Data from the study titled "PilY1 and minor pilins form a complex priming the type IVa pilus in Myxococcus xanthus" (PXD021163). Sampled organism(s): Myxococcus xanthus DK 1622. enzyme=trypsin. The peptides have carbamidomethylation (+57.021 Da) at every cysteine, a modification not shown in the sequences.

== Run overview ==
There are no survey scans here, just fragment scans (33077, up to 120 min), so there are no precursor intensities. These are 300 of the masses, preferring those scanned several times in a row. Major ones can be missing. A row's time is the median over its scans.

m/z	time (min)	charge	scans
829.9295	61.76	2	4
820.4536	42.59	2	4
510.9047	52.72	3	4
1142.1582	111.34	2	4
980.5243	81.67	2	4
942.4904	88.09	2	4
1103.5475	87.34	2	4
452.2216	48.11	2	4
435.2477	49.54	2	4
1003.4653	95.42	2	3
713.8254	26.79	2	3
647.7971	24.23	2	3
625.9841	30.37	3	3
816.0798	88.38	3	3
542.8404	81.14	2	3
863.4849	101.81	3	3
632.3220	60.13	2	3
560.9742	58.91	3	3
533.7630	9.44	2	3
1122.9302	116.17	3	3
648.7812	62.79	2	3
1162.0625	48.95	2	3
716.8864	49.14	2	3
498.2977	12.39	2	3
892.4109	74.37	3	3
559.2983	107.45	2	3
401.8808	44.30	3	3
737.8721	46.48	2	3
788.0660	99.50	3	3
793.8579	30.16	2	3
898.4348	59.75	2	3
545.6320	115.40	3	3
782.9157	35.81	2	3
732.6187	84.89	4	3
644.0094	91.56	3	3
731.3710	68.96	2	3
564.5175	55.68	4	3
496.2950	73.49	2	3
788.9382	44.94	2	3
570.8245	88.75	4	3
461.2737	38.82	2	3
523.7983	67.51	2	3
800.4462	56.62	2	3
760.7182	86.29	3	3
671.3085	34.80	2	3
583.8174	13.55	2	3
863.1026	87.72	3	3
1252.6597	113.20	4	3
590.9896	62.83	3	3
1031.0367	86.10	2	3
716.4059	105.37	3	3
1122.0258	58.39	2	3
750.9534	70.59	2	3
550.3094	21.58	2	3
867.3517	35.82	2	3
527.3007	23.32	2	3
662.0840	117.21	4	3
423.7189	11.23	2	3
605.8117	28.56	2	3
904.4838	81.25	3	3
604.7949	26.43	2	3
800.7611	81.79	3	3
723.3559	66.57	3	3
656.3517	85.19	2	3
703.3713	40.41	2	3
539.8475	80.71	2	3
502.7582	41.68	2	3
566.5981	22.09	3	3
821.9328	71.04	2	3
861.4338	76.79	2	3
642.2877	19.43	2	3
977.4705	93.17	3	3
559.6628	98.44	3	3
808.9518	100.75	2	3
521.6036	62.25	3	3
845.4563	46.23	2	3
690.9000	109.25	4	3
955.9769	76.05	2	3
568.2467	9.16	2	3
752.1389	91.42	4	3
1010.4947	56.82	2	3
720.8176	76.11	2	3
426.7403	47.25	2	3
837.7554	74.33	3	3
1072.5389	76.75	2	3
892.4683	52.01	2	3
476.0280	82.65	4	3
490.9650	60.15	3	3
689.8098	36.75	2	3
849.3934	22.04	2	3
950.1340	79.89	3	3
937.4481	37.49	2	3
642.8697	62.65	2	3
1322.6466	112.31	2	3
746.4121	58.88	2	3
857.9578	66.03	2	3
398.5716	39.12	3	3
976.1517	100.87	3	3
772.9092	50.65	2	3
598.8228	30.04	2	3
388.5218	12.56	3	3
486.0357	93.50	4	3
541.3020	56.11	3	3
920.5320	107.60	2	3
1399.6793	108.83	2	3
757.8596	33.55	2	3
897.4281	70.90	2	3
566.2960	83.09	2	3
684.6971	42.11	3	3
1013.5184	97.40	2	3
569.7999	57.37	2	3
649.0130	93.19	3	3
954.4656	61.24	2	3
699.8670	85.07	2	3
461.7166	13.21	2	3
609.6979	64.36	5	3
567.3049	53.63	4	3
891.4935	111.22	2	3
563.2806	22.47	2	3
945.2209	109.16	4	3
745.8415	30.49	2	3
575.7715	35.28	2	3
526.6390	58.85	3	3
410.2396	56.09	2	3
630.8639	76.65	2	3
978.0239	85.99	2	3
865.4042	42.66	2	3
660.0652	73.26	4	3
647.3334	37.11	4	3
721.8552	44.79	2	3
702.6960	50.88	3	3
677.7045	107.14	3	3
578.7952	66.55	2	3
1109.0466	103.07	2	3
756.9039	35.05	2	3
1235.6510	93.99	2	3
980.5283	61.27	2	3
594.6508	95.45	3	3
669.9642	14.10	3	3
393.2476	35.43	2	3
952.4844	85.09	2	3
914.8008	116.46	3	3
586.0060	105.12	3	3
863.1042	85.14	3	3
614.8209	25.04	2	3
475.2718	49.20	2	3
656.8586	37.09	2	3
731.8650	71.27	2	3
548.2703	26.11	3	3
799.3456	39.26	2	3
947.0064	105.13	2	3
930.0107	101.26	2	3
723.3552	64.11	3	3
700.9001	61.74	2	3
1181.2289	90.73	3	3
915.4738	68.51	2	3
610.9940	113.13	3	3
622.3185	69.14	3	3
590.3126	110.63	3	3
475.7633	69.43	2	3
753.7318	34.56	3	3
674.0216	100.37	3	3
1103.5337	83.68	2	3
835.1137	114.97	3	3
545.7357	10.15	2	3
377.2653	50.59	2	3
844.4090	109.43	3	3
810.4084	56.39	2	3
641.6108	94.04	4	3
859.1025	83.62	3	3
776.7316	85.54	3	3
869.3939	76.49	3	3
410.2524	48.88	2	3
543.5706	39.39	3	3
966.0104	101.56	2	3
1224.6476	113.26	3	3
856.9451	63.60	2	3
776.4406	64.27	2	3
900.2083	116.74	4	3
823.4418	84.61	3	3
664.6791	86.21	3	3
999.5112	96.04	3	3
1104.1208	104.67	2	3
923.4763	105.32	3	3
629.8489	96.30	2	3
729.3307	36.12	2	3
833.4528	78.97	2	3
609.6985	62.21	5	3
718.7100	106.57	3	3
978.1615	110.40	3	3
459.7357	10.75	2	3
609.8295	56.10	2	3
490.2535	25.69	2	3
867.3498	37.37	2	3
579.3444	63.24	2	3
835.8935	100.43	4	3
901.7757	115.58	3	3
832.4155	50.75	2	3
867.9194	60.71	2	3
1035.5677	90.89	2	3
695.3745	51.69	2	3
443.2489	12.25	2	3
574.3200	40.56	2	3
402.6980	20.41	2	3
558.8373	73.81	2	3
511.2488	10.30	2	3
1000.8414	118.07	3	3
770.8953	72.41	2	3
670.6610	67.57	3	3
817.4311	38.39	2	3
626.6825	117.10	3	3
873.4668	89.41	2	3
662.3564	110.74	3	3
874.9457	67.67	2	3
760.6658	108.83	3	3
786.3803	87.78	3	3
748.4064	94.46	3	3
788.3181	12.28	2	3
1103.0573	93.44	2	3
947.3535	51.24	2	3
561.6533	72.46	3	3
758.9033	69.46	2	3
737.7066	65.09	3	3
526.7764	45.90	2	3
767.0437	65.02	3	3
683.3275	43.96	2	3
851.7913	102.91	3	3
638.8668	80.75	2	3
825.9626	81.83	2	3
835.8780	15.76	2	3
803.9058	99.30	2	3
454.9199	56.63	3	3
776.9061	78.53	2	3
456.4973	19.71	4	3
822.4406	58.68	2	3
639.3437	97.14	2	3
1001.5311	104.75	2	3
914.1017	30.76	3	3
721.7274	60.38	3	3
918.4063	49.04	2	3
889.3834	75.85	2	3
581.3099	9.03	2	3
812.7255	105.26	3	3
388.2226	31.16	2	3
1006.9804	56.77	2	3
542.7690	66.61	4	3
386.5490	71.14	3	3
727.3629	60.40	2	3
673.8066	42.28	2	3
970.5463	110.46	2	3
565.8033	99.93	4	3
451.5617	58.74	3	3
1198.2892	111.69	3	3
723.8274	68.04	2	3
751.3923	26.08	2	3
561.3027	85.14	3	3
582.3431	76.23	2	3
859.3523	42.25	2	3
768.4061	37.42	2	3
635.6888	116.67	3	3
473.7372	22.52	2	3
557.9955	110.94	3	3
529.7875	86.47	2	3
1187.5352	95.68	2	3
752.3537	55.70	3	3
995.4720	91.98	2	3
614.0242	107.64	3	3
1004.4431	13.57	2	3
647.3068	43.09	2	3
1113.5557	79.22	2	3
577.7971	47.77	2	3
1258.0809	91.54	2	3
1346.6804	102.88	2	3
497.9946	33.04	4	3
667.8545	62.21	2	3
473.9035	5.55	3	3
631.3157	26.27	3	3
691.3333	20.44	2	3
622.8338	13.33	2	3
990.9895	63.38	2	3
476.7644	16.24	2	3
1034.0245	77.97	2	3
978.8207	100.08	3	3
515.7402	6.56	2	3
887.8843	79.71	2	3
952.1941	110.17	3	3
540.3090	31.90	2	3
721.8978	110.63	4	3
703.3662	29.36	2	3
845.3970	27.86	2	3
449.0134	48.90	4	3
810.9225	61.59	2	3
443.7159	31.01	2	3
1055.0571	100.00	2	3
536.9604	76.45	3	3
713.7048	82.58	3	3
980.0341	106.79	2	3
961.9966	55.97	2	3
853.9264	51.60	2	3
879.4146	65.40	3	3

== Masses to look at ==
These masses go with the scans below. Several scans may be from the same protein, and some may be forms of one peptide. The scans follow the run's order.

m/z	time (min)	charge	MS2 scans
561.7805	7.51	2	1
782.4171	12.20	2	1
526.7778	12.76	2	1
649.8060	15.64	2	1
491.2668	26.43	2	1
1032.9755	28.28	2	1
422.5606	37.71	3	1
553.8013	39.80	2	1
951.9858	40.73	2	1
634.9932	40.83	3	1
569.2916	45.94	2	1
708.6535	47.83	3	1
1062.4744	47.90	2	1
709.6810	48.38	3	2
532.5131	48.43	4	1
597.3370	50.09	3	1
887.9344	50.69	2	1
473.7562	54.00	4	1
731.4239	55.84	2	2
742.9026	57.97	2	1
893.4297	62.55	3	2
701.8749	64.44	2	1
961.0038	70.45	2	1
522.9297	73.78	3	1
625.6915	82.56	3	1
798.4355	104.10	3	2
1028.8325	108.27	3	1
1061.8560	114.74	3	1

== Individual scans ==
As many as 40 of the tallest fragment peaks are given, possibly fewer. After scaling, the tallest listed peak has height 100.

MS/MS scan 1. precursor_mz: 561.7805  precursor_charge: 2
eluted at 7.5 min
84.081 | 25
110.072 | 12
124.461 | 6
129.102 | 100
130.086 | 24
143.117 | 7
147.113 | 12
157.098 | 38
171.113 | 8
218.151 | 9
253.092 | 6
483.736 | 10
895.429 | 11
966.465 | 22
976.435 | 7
Peak annotations: 147.113 (y1+ +K), 218.151 (y2+ +A), 895.429 (y7+), 966.465 (y8+ +A), 483.736 (y8++), 157.098 (b2+ +GV), 130.086 (y1-NH3+), 129.102 (a2+), 143.117 (internal VA-CO), 171.113 (internal VA), 84.081 (imm(K-NH3))
Candidates, best first:
* GVAYDRNEAK (90%)

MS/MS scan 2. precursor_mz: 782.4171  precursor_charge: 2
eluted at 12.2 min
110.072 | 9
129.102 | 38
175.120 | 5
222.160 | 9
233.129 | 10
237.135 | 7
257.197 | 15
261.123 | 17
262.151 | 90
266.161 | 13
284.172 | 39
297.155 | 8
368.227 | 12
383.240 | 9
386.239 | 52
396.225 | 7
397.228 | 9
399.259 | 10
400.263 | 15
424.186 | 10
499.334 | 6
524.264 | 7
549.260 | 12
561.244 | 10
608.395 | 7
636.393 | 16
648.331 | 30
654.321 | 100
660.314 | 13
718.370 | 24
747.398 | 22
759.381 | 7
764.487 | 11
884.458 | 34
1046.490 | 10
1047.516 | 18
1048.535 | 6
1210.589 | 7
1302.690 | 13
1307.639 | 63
Peak annotations: 175.120 (y1+ +R), 262.151 (y2+ +S), 549.260 (y5+ +ATD), 648.331 (y6+ +V), 747.398 (y7+ +V), 884.458 (y8+ +H), 1047.516 (y9+ +Y), 524.264 (y9++), 1210.589 (y10+ +Y), 1307.639 (y11+ +P), 654.321 (y11++), 718.370 (y12++ +K), 257.197 (b2+ +KK), 1302.690 (b11+), 233.129 (internal PY-CO), 237.135 (internal HV), 261.123 (internal PY), 424.186 (internal PYY), 561.244 (internal PYYH), 660.314 (internal PYYHV), 759.381 (internal PYYHVV), 110.072 (imm(H))
Candidates, best first:
* KKPYYHVVATDSR (99%)

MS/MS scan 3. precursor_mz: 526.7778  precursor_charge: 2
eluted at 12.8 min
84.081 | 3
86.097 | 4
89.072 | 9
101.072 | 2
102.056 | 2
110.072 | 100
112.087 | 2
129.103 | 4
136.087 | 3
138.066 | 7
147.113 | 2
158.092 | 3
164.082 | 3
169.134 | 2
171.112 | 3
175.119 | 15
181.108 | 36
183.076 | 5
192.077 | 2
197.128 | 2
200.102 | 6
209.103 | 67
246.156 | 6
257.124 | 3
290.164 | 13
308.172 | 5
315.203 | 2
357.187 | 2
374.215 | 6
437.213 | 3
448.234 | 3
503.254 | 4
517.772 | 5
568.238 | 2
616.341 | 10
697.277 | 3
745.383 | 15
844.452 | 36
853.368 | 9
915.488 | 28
Peak annotations: 175.119 (y1+ +R), 246.156 (y2+ +A), 374.215 (y3+ +Q), 503.254 (y4+ +E), 616.341 (y5+ +L), 745.383 (y6+ +E), 844.452 (y7+ +V), 915.488 (y8+ +A), 209.103 (b2+ +HA), 308.172 (b3+ +V), 437.213 (b4+ +E), 158.092 (y1-NH3+), 357.187 (y3-NH3+), 290.164 (b3-H2O+), 181.108 (a2+), 517.772 (precursor-H2O++), 171.112 (internal AV), 200.102 (internal QA), 86.097 (imm(L/I)), 101.072 (imm(Q)), 102.056 (imm(E)), 110.072 (imm(H)), 112.087 (imm(R-NH3))
Candidates, best first:
* HAVELEQAR (99%)

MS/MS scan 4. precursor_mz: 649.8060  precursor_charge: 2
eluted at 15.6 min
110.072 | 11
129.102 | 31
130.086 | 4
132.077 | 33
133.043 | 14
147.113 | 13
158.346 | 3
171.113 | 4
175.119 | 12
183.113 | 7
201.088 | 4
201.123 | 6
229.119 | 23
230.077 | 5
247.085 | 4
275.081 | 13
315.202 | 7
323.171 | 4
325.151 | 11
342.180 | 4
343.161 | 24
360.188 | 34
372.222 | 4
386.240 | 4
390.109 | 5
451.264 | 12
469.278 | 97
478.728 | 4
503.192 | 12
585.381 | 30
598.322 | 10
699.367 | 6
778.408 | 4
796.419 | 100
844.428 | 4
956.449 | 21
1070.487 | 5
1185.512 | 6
Peak annotations: 147.113 (y1+ +K), 315.202 (y3+ +PA), 372.222 (y4+ +G), 469.278 (y5+ +P), 598.322 (y6+ +E), 699.367 (y7+ +T), 796.419 (y8+ +P), 956.449 (y9+ +C), 478.728 (y9++), 1070.487 (y10+ +N), 1185.512 (y11+ +D), 229.119 (b2+ +LD), 343.161 (b3+ +N), 503.192 (b4+ +C), 129.102 (y1-H2O+), 130.086 (y1-NH3+), 778.408 (y8-H2O+), 325.151 (b3-H2O+), 201.123 (a2+), 230.077 (internal DN), 247.085 (internal NC-CO), 275.081 (internal NC), 323.171 (internal PGPA), 390.109 (internal DNC), 133.043 (imm(C(cam)))
Candidates, best first:
* LDNCPTEPGPAK (99%)

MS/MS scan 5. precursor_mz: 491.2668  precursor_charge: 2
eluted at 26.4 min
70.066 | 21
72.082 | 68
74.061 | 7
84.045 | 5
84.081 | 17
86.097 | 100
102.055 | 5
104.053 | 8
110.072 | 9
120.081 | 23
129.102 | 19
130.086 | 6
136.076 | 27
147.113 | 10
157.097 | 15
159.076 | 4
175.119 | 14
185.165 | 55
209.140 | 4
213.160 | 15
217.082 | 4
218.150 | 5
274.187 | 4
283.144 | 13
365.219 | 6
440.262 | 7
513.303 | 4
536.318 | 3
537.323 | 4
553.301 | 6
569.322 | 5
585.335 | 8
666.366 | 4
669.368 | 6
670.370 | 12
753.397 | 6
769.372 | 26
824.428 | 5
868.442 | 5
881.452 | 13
Peak annotations: 147.113 (y1+ +K), 218.150 (y2+ +A), 365.219 (y3+ +F), 553.301 (y5+ +ST), 769.372 (y7+ +TD), 868.442 (y8+ +V), 213.160 (b2+ +IV), 129.102 (y1-H2O+), 130.086 (y1-NH3+), 185.165 (a2+), 217.082 (internal TD), 72.082 (imm(V)), 74.061 (imm(T)), 84.081 (imm(K-NH3)), 86.097 (imm(L/I)), 120.081 (imm(F))
Candidates, best first:
* IVTDSTFAK (99%)

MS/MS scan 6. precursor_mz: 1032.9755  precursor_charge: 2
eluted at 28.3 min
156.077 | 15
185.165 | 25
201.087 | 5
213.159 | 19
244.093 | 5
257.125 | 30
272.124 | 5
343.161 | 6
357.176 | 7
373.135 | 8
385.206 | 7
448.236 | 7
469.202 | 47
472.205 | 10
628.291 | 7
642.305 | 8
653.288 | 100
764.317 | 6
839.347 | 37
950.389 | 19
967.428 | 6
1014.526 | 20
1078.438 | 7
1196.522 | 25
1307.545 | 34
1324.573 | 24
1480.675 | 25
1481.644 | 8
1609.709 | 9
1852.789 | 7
Peak annotations: 156.077 (y1+ +H), 257.125 (y2+ +T), 469.202 (y4+ +PD), 653.288 (y6+ +PS), 839.347 (y8+ +GE), 967.428 (y9+ +Q), 1196.522 (y11+ +TQ), 1324.573 (y12+ +Q), 1480.675 (y14+ +GV), 1609.709 (y15+ +E), 1852.789 (y18+ +GDA), 213.159 (b2+ +IV), 385.206 (b4+ +GD), 642.305 (b7+ +AEG), 764.317 (y7-H2O+), 950.389 (y9-NH3+), 1078.438 (y10-NH3+), 1307.545 (y12-NH3+), 185.165 (a2+), 201.087 (internal AE), 244.093 (internal GDA), 272.124 (internal VGD), 343.161 (internal VGDA), 357.176 (internal AEGV), 373.135 (internal GDAE)
Candidates, best first:
* IVGDAEGVQTQQGEPSPDTH (99%)

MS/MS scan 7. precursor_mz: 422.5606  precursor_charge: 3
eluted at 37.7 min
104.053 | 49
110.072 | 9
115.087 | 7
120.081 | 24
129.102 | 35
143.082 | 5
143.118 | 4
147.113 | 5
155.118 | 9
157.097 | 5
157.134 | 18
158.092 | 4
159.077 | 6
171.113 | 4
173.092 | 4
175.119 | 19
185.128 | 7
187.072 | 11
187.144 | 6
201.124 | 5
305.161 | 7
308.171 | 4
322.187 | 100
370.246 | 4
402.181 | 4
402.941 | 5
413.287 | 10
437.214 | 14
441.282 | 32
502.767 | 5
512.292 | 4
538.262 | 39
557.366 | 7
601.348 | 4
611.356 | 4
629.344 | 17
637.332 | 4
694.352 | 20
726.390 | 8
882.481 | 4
Peak annotations: 175.119 (y1+ +R), 322.187 (y2+ +F), 437.214 (y3+ +D), 538.262 (y4+ +T), 637.332 (y5+ +V), 694.352 (y6+ +G), 370.246 (b4+), 441.282 (b5+ +A), 629.344 (b7+ +MG), 158.092 (y1-NH3+), 305.161 (y2-NH3+), 413.287 (a5+), 601.348 (a7+), 115.087 (internal AA-CO), 129.102 (internal GV-CO), 143.082 (internal AA), 143.118 (internal VA-CO), 157.097 (internal GV), 171.113 (internal VA), 201.124 (internal VT), 104.053 (imm(M)), 120.081 (imm(F))
Candidates, best first:
* KVAAAMGVTDFR (99%)

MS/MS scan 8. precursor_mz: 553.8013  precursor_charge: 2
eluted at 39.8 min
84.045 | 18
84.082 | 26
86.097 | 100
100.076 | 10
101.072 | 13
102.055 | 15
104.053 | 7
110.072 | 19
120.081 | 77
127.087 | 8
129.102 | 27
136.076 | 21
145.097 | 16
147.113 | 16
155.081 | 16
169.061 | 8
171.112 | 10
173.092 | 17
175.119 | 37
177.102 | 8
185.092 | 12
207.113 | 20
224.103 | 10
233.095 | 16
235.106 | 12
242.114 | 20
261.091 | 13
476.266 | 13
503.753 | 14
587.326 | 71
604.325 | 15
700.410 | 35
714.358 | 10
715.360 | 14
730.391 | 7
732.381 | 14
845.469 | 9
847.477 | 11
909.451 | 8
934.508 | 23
Peak annotations: 175.119 (y1+ +R), 587.326 (y5+), 700.410 (y6+ +L), 847.477 (y7+ +F), 934.508 (y8+ +S), 173.092 (b2+ +AT), 155.081 (b2-H2O+), 242.114 (b3-H2O+), 145.097 (a2+), 171.112 (internal LG), 207.113 (internal SF-CO), 235.106 (internal SF), 84.045 (imm(Q-NH3)), 86.097 (imm(L/I)), 101.072 (imm(Q)), 120.081 (imm(F))
Candidates, best first:
* ATSFLGQQVR (99%)

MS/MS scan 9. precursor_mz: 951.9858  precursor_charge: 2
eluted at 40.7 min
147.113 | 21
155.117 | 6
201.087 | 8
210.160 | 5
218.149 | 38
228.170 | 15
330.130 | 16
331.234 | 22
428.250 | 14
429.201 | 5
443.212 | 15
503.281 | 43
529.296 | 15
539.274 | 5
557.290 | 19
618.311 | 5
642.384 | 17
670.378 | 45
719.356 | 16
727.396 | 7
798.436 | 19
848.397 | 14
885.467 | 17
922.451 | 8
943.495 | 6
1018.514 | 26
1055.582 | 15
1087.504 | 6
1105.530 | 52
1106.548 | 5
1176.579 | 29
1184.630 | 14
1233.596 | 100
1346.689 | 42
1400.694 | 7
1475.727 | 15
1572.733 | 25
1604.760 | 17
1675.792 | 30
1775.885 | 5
Peak annotations: 147.113 (y1+ +K), 218.149 (y2+ +A), 331.234 (y3+ +I), 503.281 (y5+ +GD), 618.311 (y6+ +D), 719.356 (y7+ +T), 848.397 (y8+ +E), 1018.514 (y10+ +GI), 1105.530 (y11+ +S), 1176.579 (y12+ +A), 1233.596 (y13+ +G), 1346.689 (y14+ +I), 1475.727 (y15+ +E), 1604.760 (y16+ +E), 1675.792 (y17+ +A), 228.170 (b2+ +KV), 428.250 (b4+ +AE), 557.290 (b5+ +E), 670.378 (b6+ +I), 727.396 (b7+ +G), 798.436 (b8+ +A), 885.467 (b9+ +S), 1055.582 (b11+ +GI), 1184.630 (b12+ +E), 1400.694 (b14+ +TD), 1572.733 (b16+ +GD), 210.160 (b2-H2O+), 539.274 (b5-H2O+), 529.296 (a5+), 642.384 (a6+), 201.087 (internal AE), 330.130 (internal AEE), 429.201 (internal VAEE), 443.212 (internal AEEI)
Candidates, best first:
* KVAEEIGASGIETDGDIAK (99%)

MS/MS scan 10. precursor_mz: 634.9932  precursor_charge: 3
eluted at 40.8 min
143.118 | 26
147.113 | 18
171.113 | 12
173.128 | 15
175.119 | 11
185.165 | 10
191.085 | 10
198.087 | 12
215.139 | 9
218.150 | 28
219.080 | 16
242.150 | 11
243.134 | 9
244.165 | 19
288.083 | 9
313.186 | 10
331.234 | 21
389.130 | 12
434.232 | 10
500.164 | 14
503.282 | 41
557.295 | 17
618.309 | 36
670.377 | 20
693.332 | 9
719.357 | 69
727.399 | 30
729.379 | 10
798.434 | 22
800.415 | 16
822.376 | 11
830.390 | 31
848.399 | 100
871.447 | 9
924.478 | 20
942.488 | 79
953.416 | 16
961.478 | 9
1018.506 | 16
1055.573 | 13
Same neutral mass as scan 9, at another charge and at about the same time. Shared peaks include that scan's y1+, y2+, y3+, y5+, y6+, y7+, y8+ and y10+.
Peak annotations: 147.113 (y1+ +K), 218.150 (y2+ +A), 331.234 (y3+ +I), 503.282 (y5+ +GD), 618.309 (y6+ +D), 719.357 (y7+ +T), 848.399 (y8+ +E), 961.478 (y9+ +I), 1018.506 (y10+ +G), 557.295 (b5+), 670.377 (b6+ +I), 727.399 (b7+ +G), 798.434 (b8+ +A), 942.488 (b10+ +SG), 1055.573 (b11+ +I), 830.390 (y8-H2O+), 434.232 (b9-H2O++), 924.478 (b10-H2O+), 143.118 (internal VA-CO), 171.113 (internal VA), 215.139 (internal EI-CO), 242.150 (internal IGA), 243.134 (internal EI), 288.083 (internal DGD), 389.130 (internal TDGD)
Candidates, best first:
* KVAEEIGASGIETDGDIAK (99%)

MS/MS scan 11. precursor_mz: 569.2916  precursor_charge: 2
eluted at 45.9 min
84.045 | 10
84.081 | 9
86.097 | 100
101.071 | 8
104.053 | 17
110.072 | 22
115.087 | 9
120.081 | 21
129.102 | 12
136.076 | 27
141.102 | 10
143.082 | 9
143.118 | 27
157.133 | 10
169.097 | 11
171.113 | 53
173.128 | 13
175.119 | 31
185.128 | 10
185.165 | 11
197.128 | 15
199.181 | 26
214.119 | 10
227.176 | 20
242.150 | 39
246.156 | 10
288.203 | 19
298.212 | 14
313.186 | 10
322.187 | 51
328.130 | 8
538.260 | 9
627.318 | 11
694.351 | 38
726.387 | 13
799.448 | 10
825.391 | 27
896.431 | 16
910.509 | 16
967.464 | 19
Compared with scan 7, the neutral mass is about 128.09 Da lighter. The peaks in common include scan 7's y1+, y2+, y4+ and y6+. Shifted by that mass: scan 7's b4+ to 242.150 (b3+ here), b5+ to 313.186 (b4+ here).
Peak annotations: 175.119 (y1+ +R), 322.187 (y2+ +F), 538.260 (y4+ +TD), 694.351 (y6+ +GV), 825.391 (y7+ +M), 896.431 (y8+ +A), 967.464 (y9+ +A), 171.113 (b2+ +VA), 242.150 (b3+ +A), 313.186 (b4+ +A), 143.118 (a2+), 115.087 (internal AA-CO), 143.082 (internal AA), 214.119 (internal AAA), 104.053 (imm(M)), 120.081 (imm(F))
Candidates, best first:
* VAAAMGVTDFR (99%)

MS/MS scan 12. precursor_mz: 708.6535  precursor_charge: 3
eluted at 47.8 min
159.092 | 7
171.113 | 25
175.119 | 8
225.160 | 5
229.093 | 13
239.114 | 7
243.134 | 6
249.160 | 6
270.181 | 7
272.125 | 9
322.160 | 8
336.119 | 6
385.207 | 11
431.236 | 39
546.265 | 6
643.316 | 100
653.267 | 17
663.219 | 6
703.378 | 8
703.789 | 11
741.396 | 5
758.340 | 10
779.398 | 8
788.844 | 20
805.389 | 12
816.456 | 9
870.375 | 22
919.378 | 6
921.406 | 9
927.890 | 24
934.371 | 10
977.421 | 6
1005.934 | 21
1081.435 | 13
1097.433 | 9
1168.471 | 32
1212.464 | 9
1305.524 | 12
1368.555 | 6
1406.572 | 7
Peak annotations: 175.119 (y1+ +R), 431.236 (y4+ +AQG), 546.265 (y5+ +D), 643.316 (y6+ +P), 322.160 (y6++), 758.340 (y7+ +D), 921.406 (y8+ +Y), 1081.435 (y9+ +C), 1168.471 (y10+ +S), 1305.524 (y11+ +H), 653.267 (y11++), 1406.572 (y12+ +T), 703.789 (y12++), 788.844 (y14++ +GL), 870.375 (y15++ +Y), 927.890 (y16++ +D), 977.421 (y17++ +V), 1005.934 (y18++ +G), 171.113 (b2+ +LG), 270.181 (b3+ +V), 385.207 (b4+ +D), 919.378 (y16-NH3++), 239.114 (internal TH), 272.125 (internal GVD), 336.119 (internal DYG)
Candidates, best first:
* LGVDYGLTHSCYDPDAQGR (99%)

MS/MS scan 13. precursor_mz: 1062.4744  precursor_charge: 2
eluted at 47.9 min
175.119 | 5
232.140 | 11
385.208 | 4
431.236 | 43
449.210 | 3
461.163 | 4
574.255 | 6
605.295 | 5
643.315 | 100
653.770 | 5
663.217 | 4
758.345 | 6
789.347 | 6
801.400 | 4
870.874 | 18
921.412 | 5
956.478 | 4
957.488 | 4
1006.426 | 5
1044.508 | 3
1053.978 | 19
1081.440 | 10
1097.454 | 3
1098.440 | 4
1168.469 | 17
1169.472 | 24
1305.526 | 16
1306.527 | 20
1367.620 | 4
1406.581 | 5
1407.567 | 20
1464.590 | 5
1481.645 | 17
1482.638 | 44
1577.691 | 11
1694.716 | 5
The same neutral mass as scan 12, in a different charge state and at about the same time. Shared peaks include that scan's y4+, y6+, y7+, y8+, y9+, y10+, y11+ and y12+.
Peak annotations: 175.119 (y1+ +R), 232.140 (y2+ +G), 431.236 (y4+ +AQ), 643.315 (y6+ +PD), 758.345 (y7+ +D), 921.412 (y8+ +Y), 1081.440 (y9+ +C), 1168.469 (y10+ +S), 1305.526 (y11+ +H), 1406.581 (y12+ +T), 385.208 (b4+), 605.295 (b6+ +YG), 956.478 (b9+ +LTH), 1481.645 (b13+), 1053.978 (precursor-NH3++), 957.488 (b9+ M+1), 1169.472 (y10+ M+1), 1306.527 (y11+ M+1)
Candidates, best first:
* LGVDYGLTHSCYDPDAQGR (99%)

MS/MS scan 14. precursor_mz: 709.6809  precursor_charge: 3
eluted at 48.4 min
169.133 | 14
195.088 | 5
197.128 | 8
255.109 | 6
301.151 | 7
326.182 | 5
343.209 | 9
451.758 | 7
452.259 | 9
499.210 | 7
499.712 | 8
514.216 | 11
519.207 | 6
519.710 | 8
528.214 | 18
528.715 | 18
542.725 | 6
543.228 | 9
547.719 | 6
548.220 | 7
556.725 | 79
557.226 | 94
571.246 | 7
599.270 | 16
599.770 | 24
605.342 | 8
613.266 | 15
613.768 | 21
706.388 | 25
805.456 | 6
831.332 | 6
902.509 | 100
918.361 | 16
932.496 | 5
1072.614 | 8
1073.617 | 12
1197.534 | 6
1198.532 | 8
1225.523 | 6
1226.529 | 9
Peak annotations: 343.209 (y3+ +PAR), 605.342 (y5+ +YV), 706.388 (y6+ +T), 805.456 (y7+ +V), 902.509 (y8+ +P), 451.758 (y8++), 1072.614 (y10+ +GI), 571.246 (b5+), 831.332 (b7+ +EM), 918.361 (b8+ +S), 528.214 (b9++ +H), 556.725 (b10++ +G), 1225.523 (b11+ +I), 613.266 (b11++), 326.182 (y3-NH3+), 255.109 (b2-NH3+), 519.207 (b9-H2O++), 547.719 (b10-H2O++), 1197.534 (a11+), 169.133 (internal PV-CO), 195.088 (internal HG), 197.128 (internal PV), 519.710 (b9-H2O++ M+1), 528.715 (b9++ M+1), 548.220 (b10-H2O++ M+1), 557.226 (b10++ M+1), 613.768 (b11++ M+1), 1198.532 (a11+ M+1), 1226.529 (b11+ M+1)
Candidates, best first:
* DRPSDEMSHGIPVTYVPAR (99%)

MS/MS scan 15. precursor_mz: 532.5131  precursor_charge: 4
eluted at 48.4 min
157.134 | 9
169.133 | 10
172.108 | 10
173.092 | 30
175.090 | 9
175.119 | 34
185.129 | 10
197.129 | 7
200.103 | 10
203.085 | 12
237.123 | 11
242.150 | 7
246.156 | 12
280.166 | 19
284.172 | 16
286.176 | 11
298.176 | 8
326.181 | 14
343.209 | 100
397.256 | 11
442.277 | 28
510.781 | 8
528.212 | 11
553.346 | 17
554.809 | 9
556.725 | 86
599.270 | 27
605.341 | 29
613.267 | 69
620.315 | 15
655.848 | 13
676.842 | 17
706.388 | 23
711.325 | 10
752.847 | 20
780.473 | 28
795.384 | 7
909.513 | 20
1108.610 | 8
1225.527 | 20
The same neutral mass as scan 14, in a different charge state and at about the same time. Recurring here: scan 14's b9++, b10++, b11+, b11++, y3+, y5+ and y6+.
Peak annotations: 175.119 (y1+ +R), 246.156 (y2+ +A), 343.209 (y3+ +P), 172.108 (y3++), 442.277 (y4+ +V), 605.341 (y5+ +Y), 706.388 (y6+ +T), 528.212 (b9++), 556.725 (b10++ +G), 1225.527 (b11+ +I), 613.267 (b11++), 711.325 (b13++ +PV), 326.181 (y3-NH3+), 752.847 (b14-H2O++), 169.133 (internal PV-CO), 197.129 (internal PV), 280.166 (internal PVT-H2O), 298.176 (internal PVT)
Candidates, best first:
* DRPSDEMSHGIPVTYVPAR (99%)
Likely also present: TAIAMAQEGGIGVIHK/3 at m/z 532.62, with 173.092 (b2+), 284.172 (y2+), 286.176 (b3+), 397.256 (y3+), 553.346 (y5+), 780.473 (y8+), 909.513 (y9+), 1108.610 (y11+)

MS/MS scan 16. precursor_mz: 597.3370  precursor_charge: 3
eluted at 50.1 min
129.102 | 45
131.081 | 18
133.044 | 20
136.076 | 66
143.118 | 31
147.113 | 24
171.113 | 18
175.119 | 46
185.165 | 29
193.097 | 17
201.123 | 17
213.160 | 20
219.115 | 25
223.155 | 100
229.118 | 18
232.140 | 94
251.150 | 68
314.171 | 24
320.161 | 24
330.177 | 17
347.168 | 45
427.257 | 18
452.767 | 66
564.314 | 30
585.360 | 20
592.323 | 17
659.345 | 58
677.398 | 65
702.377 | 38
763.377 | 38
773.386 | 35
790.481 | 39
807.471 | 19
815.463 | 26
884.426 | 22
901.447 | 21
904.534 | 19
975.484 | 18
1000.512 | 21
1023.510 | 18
Peak annotations: 175.119 (y1+ +R), 232.140 (y2+ +G), 347.168 (y3+ +D), 659.345 (y6+ +PSK), 330.177 (y6++), 773.386 (y7+ +N), 901.447 (y8+ +Q), 1000.512 (y9+ +V), 251.150 (b2+ +HI), 564.314 (b5+ +VVD), 677.398 (b6+ +L), 790.481 (b7+ +I), 884.426 (y8-NH3+), 223.155 (a2+), 185.165 (internal IV-CO), 201.123 (internal DL-CO), 213.160 (internal IV), 229.118 (internal DL), 314.171 (internal VVD), 427.257 (internal IVVD)
Candidates, best first:
* HIVVDLIVQNPSKDGR (99%)

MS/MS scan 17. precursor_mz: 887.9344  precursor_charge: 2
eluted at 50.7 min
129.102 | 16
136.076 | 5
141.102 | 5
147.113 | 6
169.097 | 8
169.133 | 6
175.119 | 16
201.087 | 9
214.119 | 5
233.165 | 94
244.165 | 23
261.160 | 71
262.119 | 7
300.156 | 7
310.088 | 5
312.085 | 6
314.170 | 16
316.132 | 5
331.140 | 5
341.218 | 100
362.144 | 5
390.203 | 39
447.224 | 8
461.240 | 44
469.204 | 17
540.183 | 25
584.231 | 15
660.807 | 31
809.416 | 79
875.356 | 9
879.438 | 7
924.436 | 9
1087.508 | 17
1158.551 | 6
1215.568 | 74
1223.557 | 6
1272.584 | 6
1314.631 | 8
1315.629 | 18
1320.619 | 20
Peak annotations: 147.113 (y1+ +K), 244.165 (y2+ +P), 341.218 (y3+ +P), 809.416 (y7+), 924.436 (y8+ +D), 1087.508 (y9+ +Y), 1158.551 (y10+ +A), 1215.568 (y11+ +G), 1314.631 (y12+ +V), 261.160 (b2+ +FI), 390.203 (b3+ +E), 461.240 (b4+ +A), 129.102 (y1-H2O+), 233.165 (a2+), 201.087 (internal EA), 300.156 (internal EAV), 314.170 (internal IEA), 469.204 (internal PNQE), 136.076 (imm(Y))
Candidates, best first:
* FIEAVGAYDPNQEPPK (99%)

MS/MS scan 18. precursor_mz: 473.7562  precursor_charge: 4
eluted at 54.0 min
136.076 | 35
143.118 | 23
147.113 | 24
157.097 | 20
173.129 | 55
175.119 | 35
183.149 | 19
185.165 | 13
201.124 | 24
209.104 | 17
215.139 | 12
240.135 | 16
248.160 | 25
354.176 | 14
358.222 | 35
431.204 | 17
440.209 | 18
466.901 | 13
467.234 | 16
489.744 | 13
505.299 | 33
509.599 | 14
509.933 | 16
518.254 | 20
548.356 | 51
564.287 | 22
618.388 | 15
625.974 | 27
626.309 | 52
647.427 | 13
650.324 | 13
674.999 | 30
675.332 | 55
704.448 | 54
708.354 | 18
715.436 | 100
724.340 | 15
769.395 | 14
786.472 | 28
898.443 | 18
Peak annotations: 147.113 (y1+ +K), 248.160 (y2+ +T), 505.299 (y5+ +SGL), 618.388 (y6+ +L), 715.436 (y7+ +P), 358.222 (y7++), 786.472 (y8+ +A), 201.124 (y4-NH3++)
Candidates, best first:
* AGVEGAHFTVHAPLSGLTK (90%)

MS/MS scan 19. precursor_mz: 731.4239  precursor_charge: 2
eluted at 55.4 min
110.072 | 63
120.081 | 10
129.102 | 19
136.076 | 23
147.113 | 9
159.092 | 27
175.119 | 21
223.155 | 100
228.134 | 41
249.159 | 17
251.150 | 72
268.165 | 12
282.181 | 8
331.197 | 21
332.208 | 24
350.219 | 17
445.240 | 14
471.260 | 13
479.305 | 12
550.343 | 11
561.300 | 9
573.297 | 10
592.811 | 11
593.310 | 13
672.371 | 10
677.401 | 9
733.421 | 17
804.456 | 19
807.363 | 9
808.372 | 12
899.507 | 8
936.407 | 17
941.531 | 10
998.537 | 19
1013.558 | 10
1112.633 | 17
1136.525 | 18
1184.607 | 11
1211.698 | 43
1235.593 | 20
Relative to scan 16, this peptide measures about 328.16 Da lighter. Recurring here: that scan's b2+ and b6+. Shifted by that mass: that scan's y6+ to 331.197 (y3+ here), y7+ to 445.240 (y4+ here), y8+ to 573.297 (y5+ here), y9+ to 672.371 (y6+ here).
Peak annotations: 147.113 (y1+ +K), 331.197 (y3+ +PS), 445.240 (y4+ +N), 573.297 (y5+ +Q), 672.371 (y6+ +V), 1013.558 (y9+ +DLI), 1112.633 (y10+ +V), 1211.698 (y11+ +V), 251.150 (b2+ +HI), 350.219 (b3+ +V), 677.401 (b6+ +VDL), 129.102 (y1-H2O+), 332.208 (b3-H2O+), 223.155 (a2+), 110.072 (imm(H))
Candidates, best first:
* HIVVDLIVQNPSK (99%)
Likely also present: VQVSIEMDSGEIR/2 at m/z 731.87, with 175.119 (y1+), 228.134 (b2+), 561.300 (y5+), 807.363 (y7+), 936.407 (y8+), 1136.525 (y10+), 1235.593 (y11+)

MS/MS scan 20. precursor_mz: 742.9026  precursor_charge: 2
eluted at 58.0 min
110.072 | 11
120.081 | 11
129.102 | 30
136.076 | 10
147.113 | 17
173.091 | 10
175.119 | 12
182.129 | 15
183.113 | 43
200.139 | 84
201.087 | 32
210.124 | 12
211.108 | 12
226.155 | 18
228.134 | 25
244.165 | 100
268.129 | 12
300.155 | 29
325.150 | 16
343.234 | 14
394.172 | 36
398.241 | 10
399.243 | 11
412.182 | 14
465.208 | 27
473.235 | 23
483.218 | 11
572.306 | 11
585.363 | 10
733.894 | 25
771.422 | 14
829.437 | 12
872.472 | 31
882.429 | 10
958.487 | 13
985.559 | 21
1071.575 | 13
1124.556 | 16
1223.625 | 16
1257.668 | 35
Peak annotations: 147.113 (y1+ +K), 244.165 (y2+ +P), 343.234 (y3+ +V), 585.363 (y5+ +IE), 771.422 (y7+ +AD), 872.472 (y8+ +T), 985.559 (y9+ +L), 1257.668 (y13+), 228.134 (b2+ +QV), 129.102 (y1-H2O+), 226.155 (y2-H2O+), 210.124 (b2-H2O+), 211.108 (b2-NH3+), 268.129 (b3-NH3+), 325.150 (b4-NH3+), 412.182 (b5-NH3+), 483.218 (b6-NH3+), 882.429 (b10-H2O+), 1124.556 (b12-H2O+), 1223.625 (b13-H2O+), 200.139 (a2+), 733.894 (precursor-H2O++), 173.091 (internal TA), 300.155 (internal ADI)
Candidates, best first:
* QVGGSALTADIEVPK (99%)

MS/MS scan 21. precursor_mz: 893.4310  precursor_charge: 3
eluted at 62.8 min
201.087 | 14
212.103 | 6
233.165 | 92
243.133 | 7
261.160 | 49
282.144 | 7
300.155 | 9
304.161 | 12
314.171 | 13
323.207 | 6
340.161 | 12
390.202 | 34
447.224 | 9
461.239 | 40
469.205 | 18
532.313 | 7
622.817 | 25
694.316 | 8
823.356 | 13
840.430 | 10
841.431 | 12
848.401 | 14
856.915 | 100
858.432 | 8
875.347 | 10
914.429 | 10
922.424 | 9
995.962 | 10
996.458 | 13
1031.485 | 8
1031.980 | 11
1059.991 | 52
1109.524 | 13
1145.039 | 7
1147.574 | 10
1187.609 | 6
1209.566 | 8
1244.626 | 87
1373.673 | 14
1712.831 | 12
Compared with scan 17, this peptide measures about 903.42 Da heavier. The peaks in common include that scan's b2+, b3+ and b4+. Moved by the same mass: scan 17's y2+ to 1147.574 (y9+ here), y3+ to 1244.626 (y10+ here), y7+ to 1712.831 (y14+ here).
Peak annotations: 304.161 (y2+ +ER), 694.316 (y5+ +FNE), 823.356 (y6+ +E), 922.424 (y7+ +V), 1147.574 (y9+ +PK), 1244.626 (y10+ +P), 622.817 (y10++), 1373.673 (y11+ +E), 1712.831 (y14+ +PNQ), 856.915 (y14++), 914.429 (y15++ +D), 995.962 (y16++ +Y), 1031.485 (y17++ +A), 1059.991 (y18++ +G), 1109.524 (y19++ +V), 1145.039 (y20++ +A), 1209.566 (y21++ +E), 261.160 (b2+ +FI), 390.202 (b3+ +E), 461.239 (b4+ +A), 848.401 (y14-NH3++), 233.165 (a2+), 201.087 (internal EA), 212.103 (internal PN), 243.133 (internal IE), 282.144 (internal EAV-H2O), 300.155 (internal EAV), 314.171 (internal IEA), 323.207 (internal PPK), 340.161 (internal PNQ), 469.205 (internal PNQE), 996.458 (y16++ M+1), 1031.980 (y17++ M+1)
Candidates, best first:
* FIEAVGAYDPNQEPPKVEFNEER (99%)

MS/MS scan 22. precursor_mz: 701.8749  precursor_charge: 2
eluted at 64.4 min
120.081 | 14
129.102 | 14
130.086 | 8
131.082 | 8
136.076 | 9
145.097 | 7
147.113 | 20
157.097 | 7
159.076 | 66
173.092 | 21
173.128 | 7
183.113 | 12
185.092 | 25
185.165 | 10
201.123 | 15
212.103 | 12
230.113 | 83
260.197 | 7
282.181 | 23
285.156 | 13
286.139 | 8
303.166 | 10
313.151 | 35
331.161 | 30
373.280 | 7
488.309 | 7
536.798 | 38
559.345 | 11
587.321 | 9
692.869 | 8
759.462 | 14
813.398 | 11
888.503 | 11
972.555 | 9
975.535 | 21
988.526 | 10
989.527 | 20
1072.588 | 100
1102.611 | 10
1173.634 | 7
Peak annotations: 147.113 (y1+ +K), 260.197 (y2+ +I), 373.280 (y3+ +L), 488.309 (y4+ +D), 559.345 (y5+ +A), 759.462 (y7+ +TV), 888.503 (y8+ +E), 975.535 (y9+ +S), 1072.588 (y10+ +P), 536.798 (y10++), 1173.634 (y11+ +T), 587.321 (y11++), 159.076 (b2+ +TG), 230.113 (b3+ +A), 331.161 (b4+ +T), 129.102 (y1-H2O+), 130.086 (y1-NH3+), 212.103 (b3-H2O+), 313.151 (b4-H2O+), 131.082 (a2+), 303.166 (a4+), 692.869 (precursor-H2O++), 145.097 (internal AT-CO), 157.097 (internal PS-CO), 173.092 (internal AT), 173.128 (internal TV-CO), 183.113 (internal TV-H2O), 185.092 (internal PS), 201.123 (internal TV), 286.139 (internal TPS)
Candidates, best first:
* TGATPSETVADLIK (99%)

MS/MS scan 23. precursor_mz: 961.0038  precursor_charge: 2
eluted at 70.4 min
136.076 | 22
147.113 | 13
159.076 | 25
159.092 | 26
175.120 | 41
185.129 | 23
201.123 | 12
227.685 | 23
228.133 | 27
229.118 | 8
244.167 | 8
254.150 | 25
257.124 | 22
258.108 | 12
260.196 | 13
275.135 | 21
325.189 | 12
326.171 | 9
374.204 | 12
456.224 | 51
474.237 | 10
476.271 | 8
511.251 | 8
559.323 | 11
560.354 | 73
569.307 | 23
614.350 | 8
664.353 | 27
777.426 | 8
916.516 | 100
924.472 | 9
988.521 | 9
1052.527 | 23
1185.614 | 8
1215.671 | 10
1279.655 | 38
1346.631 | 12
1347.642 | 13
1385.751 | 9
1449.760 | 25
Peak annotations: 147.113 (y1+ +K), 260.196 (y2+ +I), 476.271 (y4+ +SE), 664.353 (y6+ +ST), 777.426 (y7+ +I), 924.472 (y8+ +M[Oxidation]), 1052.527 (y9+ +Q), 1279.655 (y11+ +NI), 1449.760 (y13+ +GI), 185.129 (b2+ +AL), 254.150 (b3-H2O+), 325.189 (b4-H2O+), 511.251 (b6-H2O+), 244.167 (a3+), 258.108 (internal AEG)
Candidates, best first:
* ALSAEGINIQM[Oxidation]ISTSEIK (99%)

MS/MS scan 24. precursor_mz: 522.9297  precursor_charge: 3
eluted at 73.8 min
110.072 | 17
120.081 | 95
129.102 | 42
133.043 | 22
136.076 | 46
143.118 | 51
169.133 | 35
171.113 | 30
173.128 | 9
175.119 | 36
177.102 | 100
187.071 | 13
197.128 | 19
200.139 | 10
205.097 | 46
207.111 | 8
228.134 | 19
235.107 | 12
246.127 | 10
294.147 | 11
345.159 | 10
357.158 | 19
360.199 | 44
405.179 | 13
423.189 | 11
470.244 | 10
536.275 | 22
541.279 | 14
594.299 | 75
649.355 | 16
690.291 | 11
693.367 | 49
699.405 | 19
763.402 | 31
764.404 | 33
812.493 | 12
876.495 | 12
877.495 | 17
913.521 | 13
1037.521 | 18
Peak annotations: 175.119 (y1+ +R), 360.199 (y3+ +GQ), 594.299 (y5+ +AY), 693.367 (y6+ +V), 764.404 (y7+ +A), 877.495 (y8+ +L), 1037.521 (y9+ +C), 205.097 (b2+ +GF), 690.291 (b6+), 177.102 (a2+), 143.118 (internal AV-CO), 169.133 (internal PV-CO), 171.113 (internal AV), 197.128 (internal PV), 207.111 (internal AY-CO), 235.107 (internal AY), 345.159 (internal CLA), 357.158 (internal PVC), 470.244 (internal PVCL), 541.279 (internal PVCLA), 120.081 (imm(F)), 133.043 (imm(C(cam))), 136.076 (imm(Y))
Candidates, best first:
* GFEPVCLAVAYGQR (99%)

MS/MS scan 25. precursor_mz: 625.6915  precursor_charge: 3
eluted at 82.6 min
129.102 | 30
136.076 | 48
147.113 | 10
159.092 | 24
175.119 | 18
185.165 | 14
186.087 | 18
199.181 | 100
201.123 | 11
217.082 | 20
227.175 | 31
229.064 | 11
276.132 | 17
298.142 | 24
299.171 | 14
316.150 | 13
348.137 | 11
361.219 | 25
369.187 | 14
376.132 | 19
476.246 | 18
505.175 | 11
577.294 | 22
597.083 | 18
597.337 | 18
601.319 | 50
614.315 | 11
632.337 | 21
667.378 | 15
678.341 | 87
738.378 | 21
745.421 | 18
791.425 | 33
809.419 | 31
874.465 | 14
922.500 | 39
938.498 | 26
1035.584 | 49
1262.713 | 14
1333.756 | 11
Peak annotations: 147.113 (y1+ +K), 601.319 (y5+), 738.378 (y6+ +H), 809.419 (y7+ +A), 922.500 (y8+ +I), 1035.584 (y9+ +L), 1262.713 (y11+ +NI), 1333.756 (y12+ +A), 667.378 (y12++), 227.175 (b2+ +LL), 129.102 (y1-H2O+), 199.181 (a2+), 298.142 (internal DTV-H2O), 299.171 (internal ANI), 316.150 (internal DTV)
Candidates, best first:
* LLDTVANILIAHPEVEK (99%)
Likely also present: GAYDDTWQFITTDVSR/3 at m/z 625.62, with 175.119 (y1+), 361.219 (y3+), 476.246 (y4+), 577.294 (y5+), 678.341 (y6+), 791.425 (y7+), 938.498 (y8+)

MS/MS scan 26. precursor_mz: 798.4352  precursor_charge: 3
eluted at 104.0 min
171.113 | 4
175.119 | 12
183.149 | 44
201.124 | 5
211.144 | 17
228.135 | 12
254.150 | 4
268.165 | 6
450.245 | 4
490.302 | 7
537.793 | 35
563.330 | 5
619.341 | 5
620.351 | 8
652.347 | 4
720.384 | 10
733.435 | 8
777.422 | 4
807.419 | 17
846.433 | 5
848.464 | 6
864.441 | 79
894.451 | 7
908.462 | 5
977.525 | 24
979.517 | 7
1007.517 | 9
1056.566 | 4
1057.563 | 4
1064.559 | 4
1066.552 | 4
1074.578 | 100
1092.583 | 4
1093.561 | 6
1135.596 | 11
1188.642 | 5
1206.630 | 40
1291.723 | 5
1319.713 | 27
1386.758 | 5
Peak annotations: 175.119 (y1+ +R), 490.302 (y4+ +TLT), 619.341 (y5+ +E), 720.384 (y6+ +T), 807.419 (y7+ +S), 864.441 (y8+ +G), 977.525 (y9+ +I), 1074.578 (y10+ +P), 537.793 (y10++), 1386.758 (y14+), 228.135 (b3+ +GGL), 894.451 (b9+), 1064.559 (b11+ +LG), 1135.596 (b12+ +A), 1206.630 (b13+ +A), 1319.713 (b14+ +L), 846.433 (y8-H2O+), 1056.566 (y10-H2O+), 1291.723 (a14+), 171.113 (internal GL), 183.149 (internal LP-CO), 211.144 (internal LP), 268.165 (internal PIG), 1057.563 (y10-H2O+ M+1)
Candidates, best first:
* GGLMDLGLHLGAALPIGSTETLTR (99%)

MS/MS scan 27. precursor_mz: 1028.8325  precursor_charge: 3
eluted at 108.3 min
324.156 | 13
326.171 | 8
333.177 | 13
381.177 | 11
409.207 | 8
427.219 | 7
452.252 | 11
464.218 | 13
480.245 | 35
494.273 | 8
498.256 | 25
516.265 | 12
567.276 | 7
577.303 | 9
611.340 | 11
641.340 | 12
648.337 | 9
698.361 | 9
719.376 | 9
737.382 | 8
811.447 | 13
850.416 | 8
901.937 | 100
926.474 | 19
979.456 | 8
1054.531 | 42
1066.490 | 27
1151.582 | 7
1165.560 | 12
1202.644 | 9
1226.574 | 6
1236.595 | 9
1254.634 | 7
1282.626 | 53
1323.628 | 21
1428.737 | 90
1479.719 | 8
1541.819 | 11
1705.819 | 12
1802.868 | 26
Peak annotations: 333.177 (y3+ +GEK), 464.218 (y4+ +M), 577.303 (y5+ +L), 648.337 (y6+ +A), 719.376 (y7+ +A), 850.416 (y8+ +M), 979.456 (y9+ +E), 1066.490 (y10+ +S), 1165.560 (y11+ +V), 1236.595 (y12+ +A), 1323.628 (y13+ +S), 1479.719 (y15+ +GV), 1705.819 (y17+ +PE), 1802.868 (y18+ +P), 901.937 (y18++), 494.273 (b5+), 641.340 (b6+ +F), 698.361 (b7+ +G), 811.447 (b8+ +L), 926.474 (b9+ +D), 1054.531 (b10+ +Q), 1151.582 (b11+ +P), 1282.626 (b12+ +M), 1254.634 (a12+), 324.156 (internal PPE), 381.177 (internal PPEG), 480.245 (internal PPEGV), 567.276 (internal PPEGVS)
Candidates, best first:
* ALHTAFGLDQPMPPEGVSAVSEMAALMGEK (99%)

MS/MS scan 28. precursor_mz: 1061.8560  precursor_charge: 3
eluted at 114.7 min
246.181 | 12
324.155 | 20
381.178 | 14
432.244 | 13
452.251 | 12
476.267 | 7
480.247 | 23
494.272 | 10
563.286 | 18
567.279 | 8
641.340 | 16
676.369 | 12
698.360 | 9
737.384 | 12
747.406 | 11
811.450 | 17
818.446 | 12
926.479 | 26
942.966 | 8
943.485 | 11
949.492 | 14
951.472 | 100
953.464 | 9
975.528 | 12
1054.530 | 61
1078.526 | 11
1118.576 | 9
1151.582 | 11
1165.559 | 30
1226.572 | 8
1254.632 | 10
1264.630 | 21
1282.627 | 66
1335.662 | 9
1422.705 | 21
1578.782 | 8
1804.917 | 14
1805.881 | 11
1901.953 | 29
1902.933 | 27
Compared with scan 27, the neutral mass is about 99.07 Da heavier. The peaks in common include that scan's b5+, b6+, b7+, b8+, b9+, b10+, b11+ and b12+. Shifted by that mass: scan 27's y3+ to 432.244 (y4+ here), y4+ to 563.286 (y5+ here), y5+ to 676.369 (y6+ here), y6+ to 747.406 (y7+ here), y7+ to 818.446 (y8+ here).
Peak annotations: 246.181 (y2+ +KV), 432.244 (y4+ +GE), 563.286 (y5+ +M), 676.369 (y6+ +L), 747.406 (y7+ +A), 818.446 (y8+ +A), 949.492 (y9+ +M), 1078.526 (y10+ +E), 1165.559 (y11+ +S), 1264.630 (y12+ +V), 1335.662 (y13+ +A), 1422.705 (y14+ +S), 1578.782 (y16+ +GV), 1901.953 (y19+ +PPE), 951.472 (y19++), 494.272 (b5+), 641.340 (b6+ +F), 698.360 (b7+ +G), 811.450 (b8+ +L), 926.479 (b9+ +D), 1054.530 (b10+ +Q), 1151.582 (b11+ +P), 1282.627 (b12+ +M), 942.966 (y19-NH3++), 476.267 (b5-H2O+), 1254.632 (a12+), 324.155 (internal PPE), 381.178 (internal PPEG), 480.247 (internal PPEGV), 567.279 (internal PPEGVS)
Candidates, best first:
* ALHTAFGLDQPMPPEGVSAVSEMAALMGEKV (99%)

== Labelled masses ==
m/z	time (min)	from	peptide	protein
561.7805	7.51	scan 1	GVAYDRNEAK	Aspartokinase (Q1D6R0)
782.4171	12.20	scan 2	KKPYYHVVATDSR	rpsP
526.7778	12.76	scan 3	HAVELEQAR	queC
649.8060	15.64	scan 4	LDNCPTEPGPAK	OmpA domain protein (Q1D2C6)
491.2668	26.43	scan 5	IVTDSTFAK	Aspartokinase (Q1D6R0)
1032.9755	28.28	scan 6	IVGDAEGVQTQQGEPSPDTH	OmpA domain protein (Q1D2C6)
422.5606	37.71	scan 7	KVAAAMGVTDFR	queC
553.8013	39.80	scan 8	ATSFLGQQVR	Aspartokinase (Q1D6R0)
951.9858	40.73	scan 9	KVAEEIGASGIETDGDIAK	Aspartokinase (Q1D6R0)
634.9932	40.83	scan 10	KVAEEIGASGIETDGDIAK	Aspartokinase (Q1D6R0)
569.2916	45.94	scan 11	VAAAMGVTDFR	queC
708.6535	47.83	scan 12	LGVDYGLTHSCYDPDAQGR	queC
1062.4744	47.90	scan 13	LGVDYGLTHSCYDPDAQGR	queC
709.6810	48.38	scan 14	DRPSDEMSHGIPVTYVPAR	queC
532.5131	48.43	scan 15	DRPSDEMSHGIPVTYVPAR	queC
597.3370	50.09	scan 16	HIVVDLIVQNPSKDGR	Aspartokinase (Q1D6R0)
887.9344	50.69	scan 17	FIEAVGAYDPNQEPPK	rpsP
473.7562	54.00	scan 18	AGVEGAHFTVHAPLSGLTK	queC
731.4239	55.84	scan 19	HIVVDLIVQNPSK	Aspartokinase (Q1D6R0)
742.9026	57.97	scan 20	QVGGSALTADIEVPK	queC
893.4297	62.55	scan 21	FIEAVGAYDPNQEPPKVEFNEER	rpsP
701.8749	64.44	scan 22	TGATPSETVADLIK	rpsP
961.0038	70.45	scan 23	ALSAEGINIQM[Oxidation]ISTSEIK	Aspartokinase (Q1D6R0)
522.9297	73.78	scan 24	GFEPVCLAVAYGQR	queC
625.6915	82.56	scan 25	LLDTVANILIAHPEVEK	OmpA domain protein (Q1D2C6)
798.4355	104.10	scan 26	GGLMDLGLHLGAALPIGSTETLTR	OmpA domain protein (Q1D2C6)
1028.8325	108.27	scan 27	ALHTAFGLDQPMPPEGVSAVSEMAALMGEK	Aspartokinase (Q1D6R0)
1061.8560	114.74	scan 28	ALHTAFGLDQPMPPEGVSAVSEMAALMGEKV	Aspartokinase (Q1D6R0)

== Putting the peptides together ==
- Scans 1, 5, 8, 9, 10, 16, 19, 23, 27 and 28: 9 peptides of Aspartokinase (MXAN_3466, Q1D6R0). These scans cover residues 92-110, 254-263, 287-302, 323-341, 362-379 and 395-425 of its 425 residues.
- Scans 2, 17, 21 and 22: 4 peptides of Small ribosomal subunit protein bS16 (rpsP, Q1D6I5). These scans cover residues 14-26, 33-55 and 62-75 of its 86 residues.
- Scans 3, 7, 11, 12, 13, 14, 15, 18, 20 and 24: 8 peptides of 7-cyano-7-deazaguanine synthase (queC, Q1CYI2). These scans cover residues 26-60, 68-101, 154-172 and 182-200 of its 230 residues.
- Scans 4, 6, 25 and 26: 4 peptides of OmpA domain protein (MXAN_5042, Q1D2C6). These scans cover residues 176-199, 484-495, 534-550 and 621-640 of its 640 residues.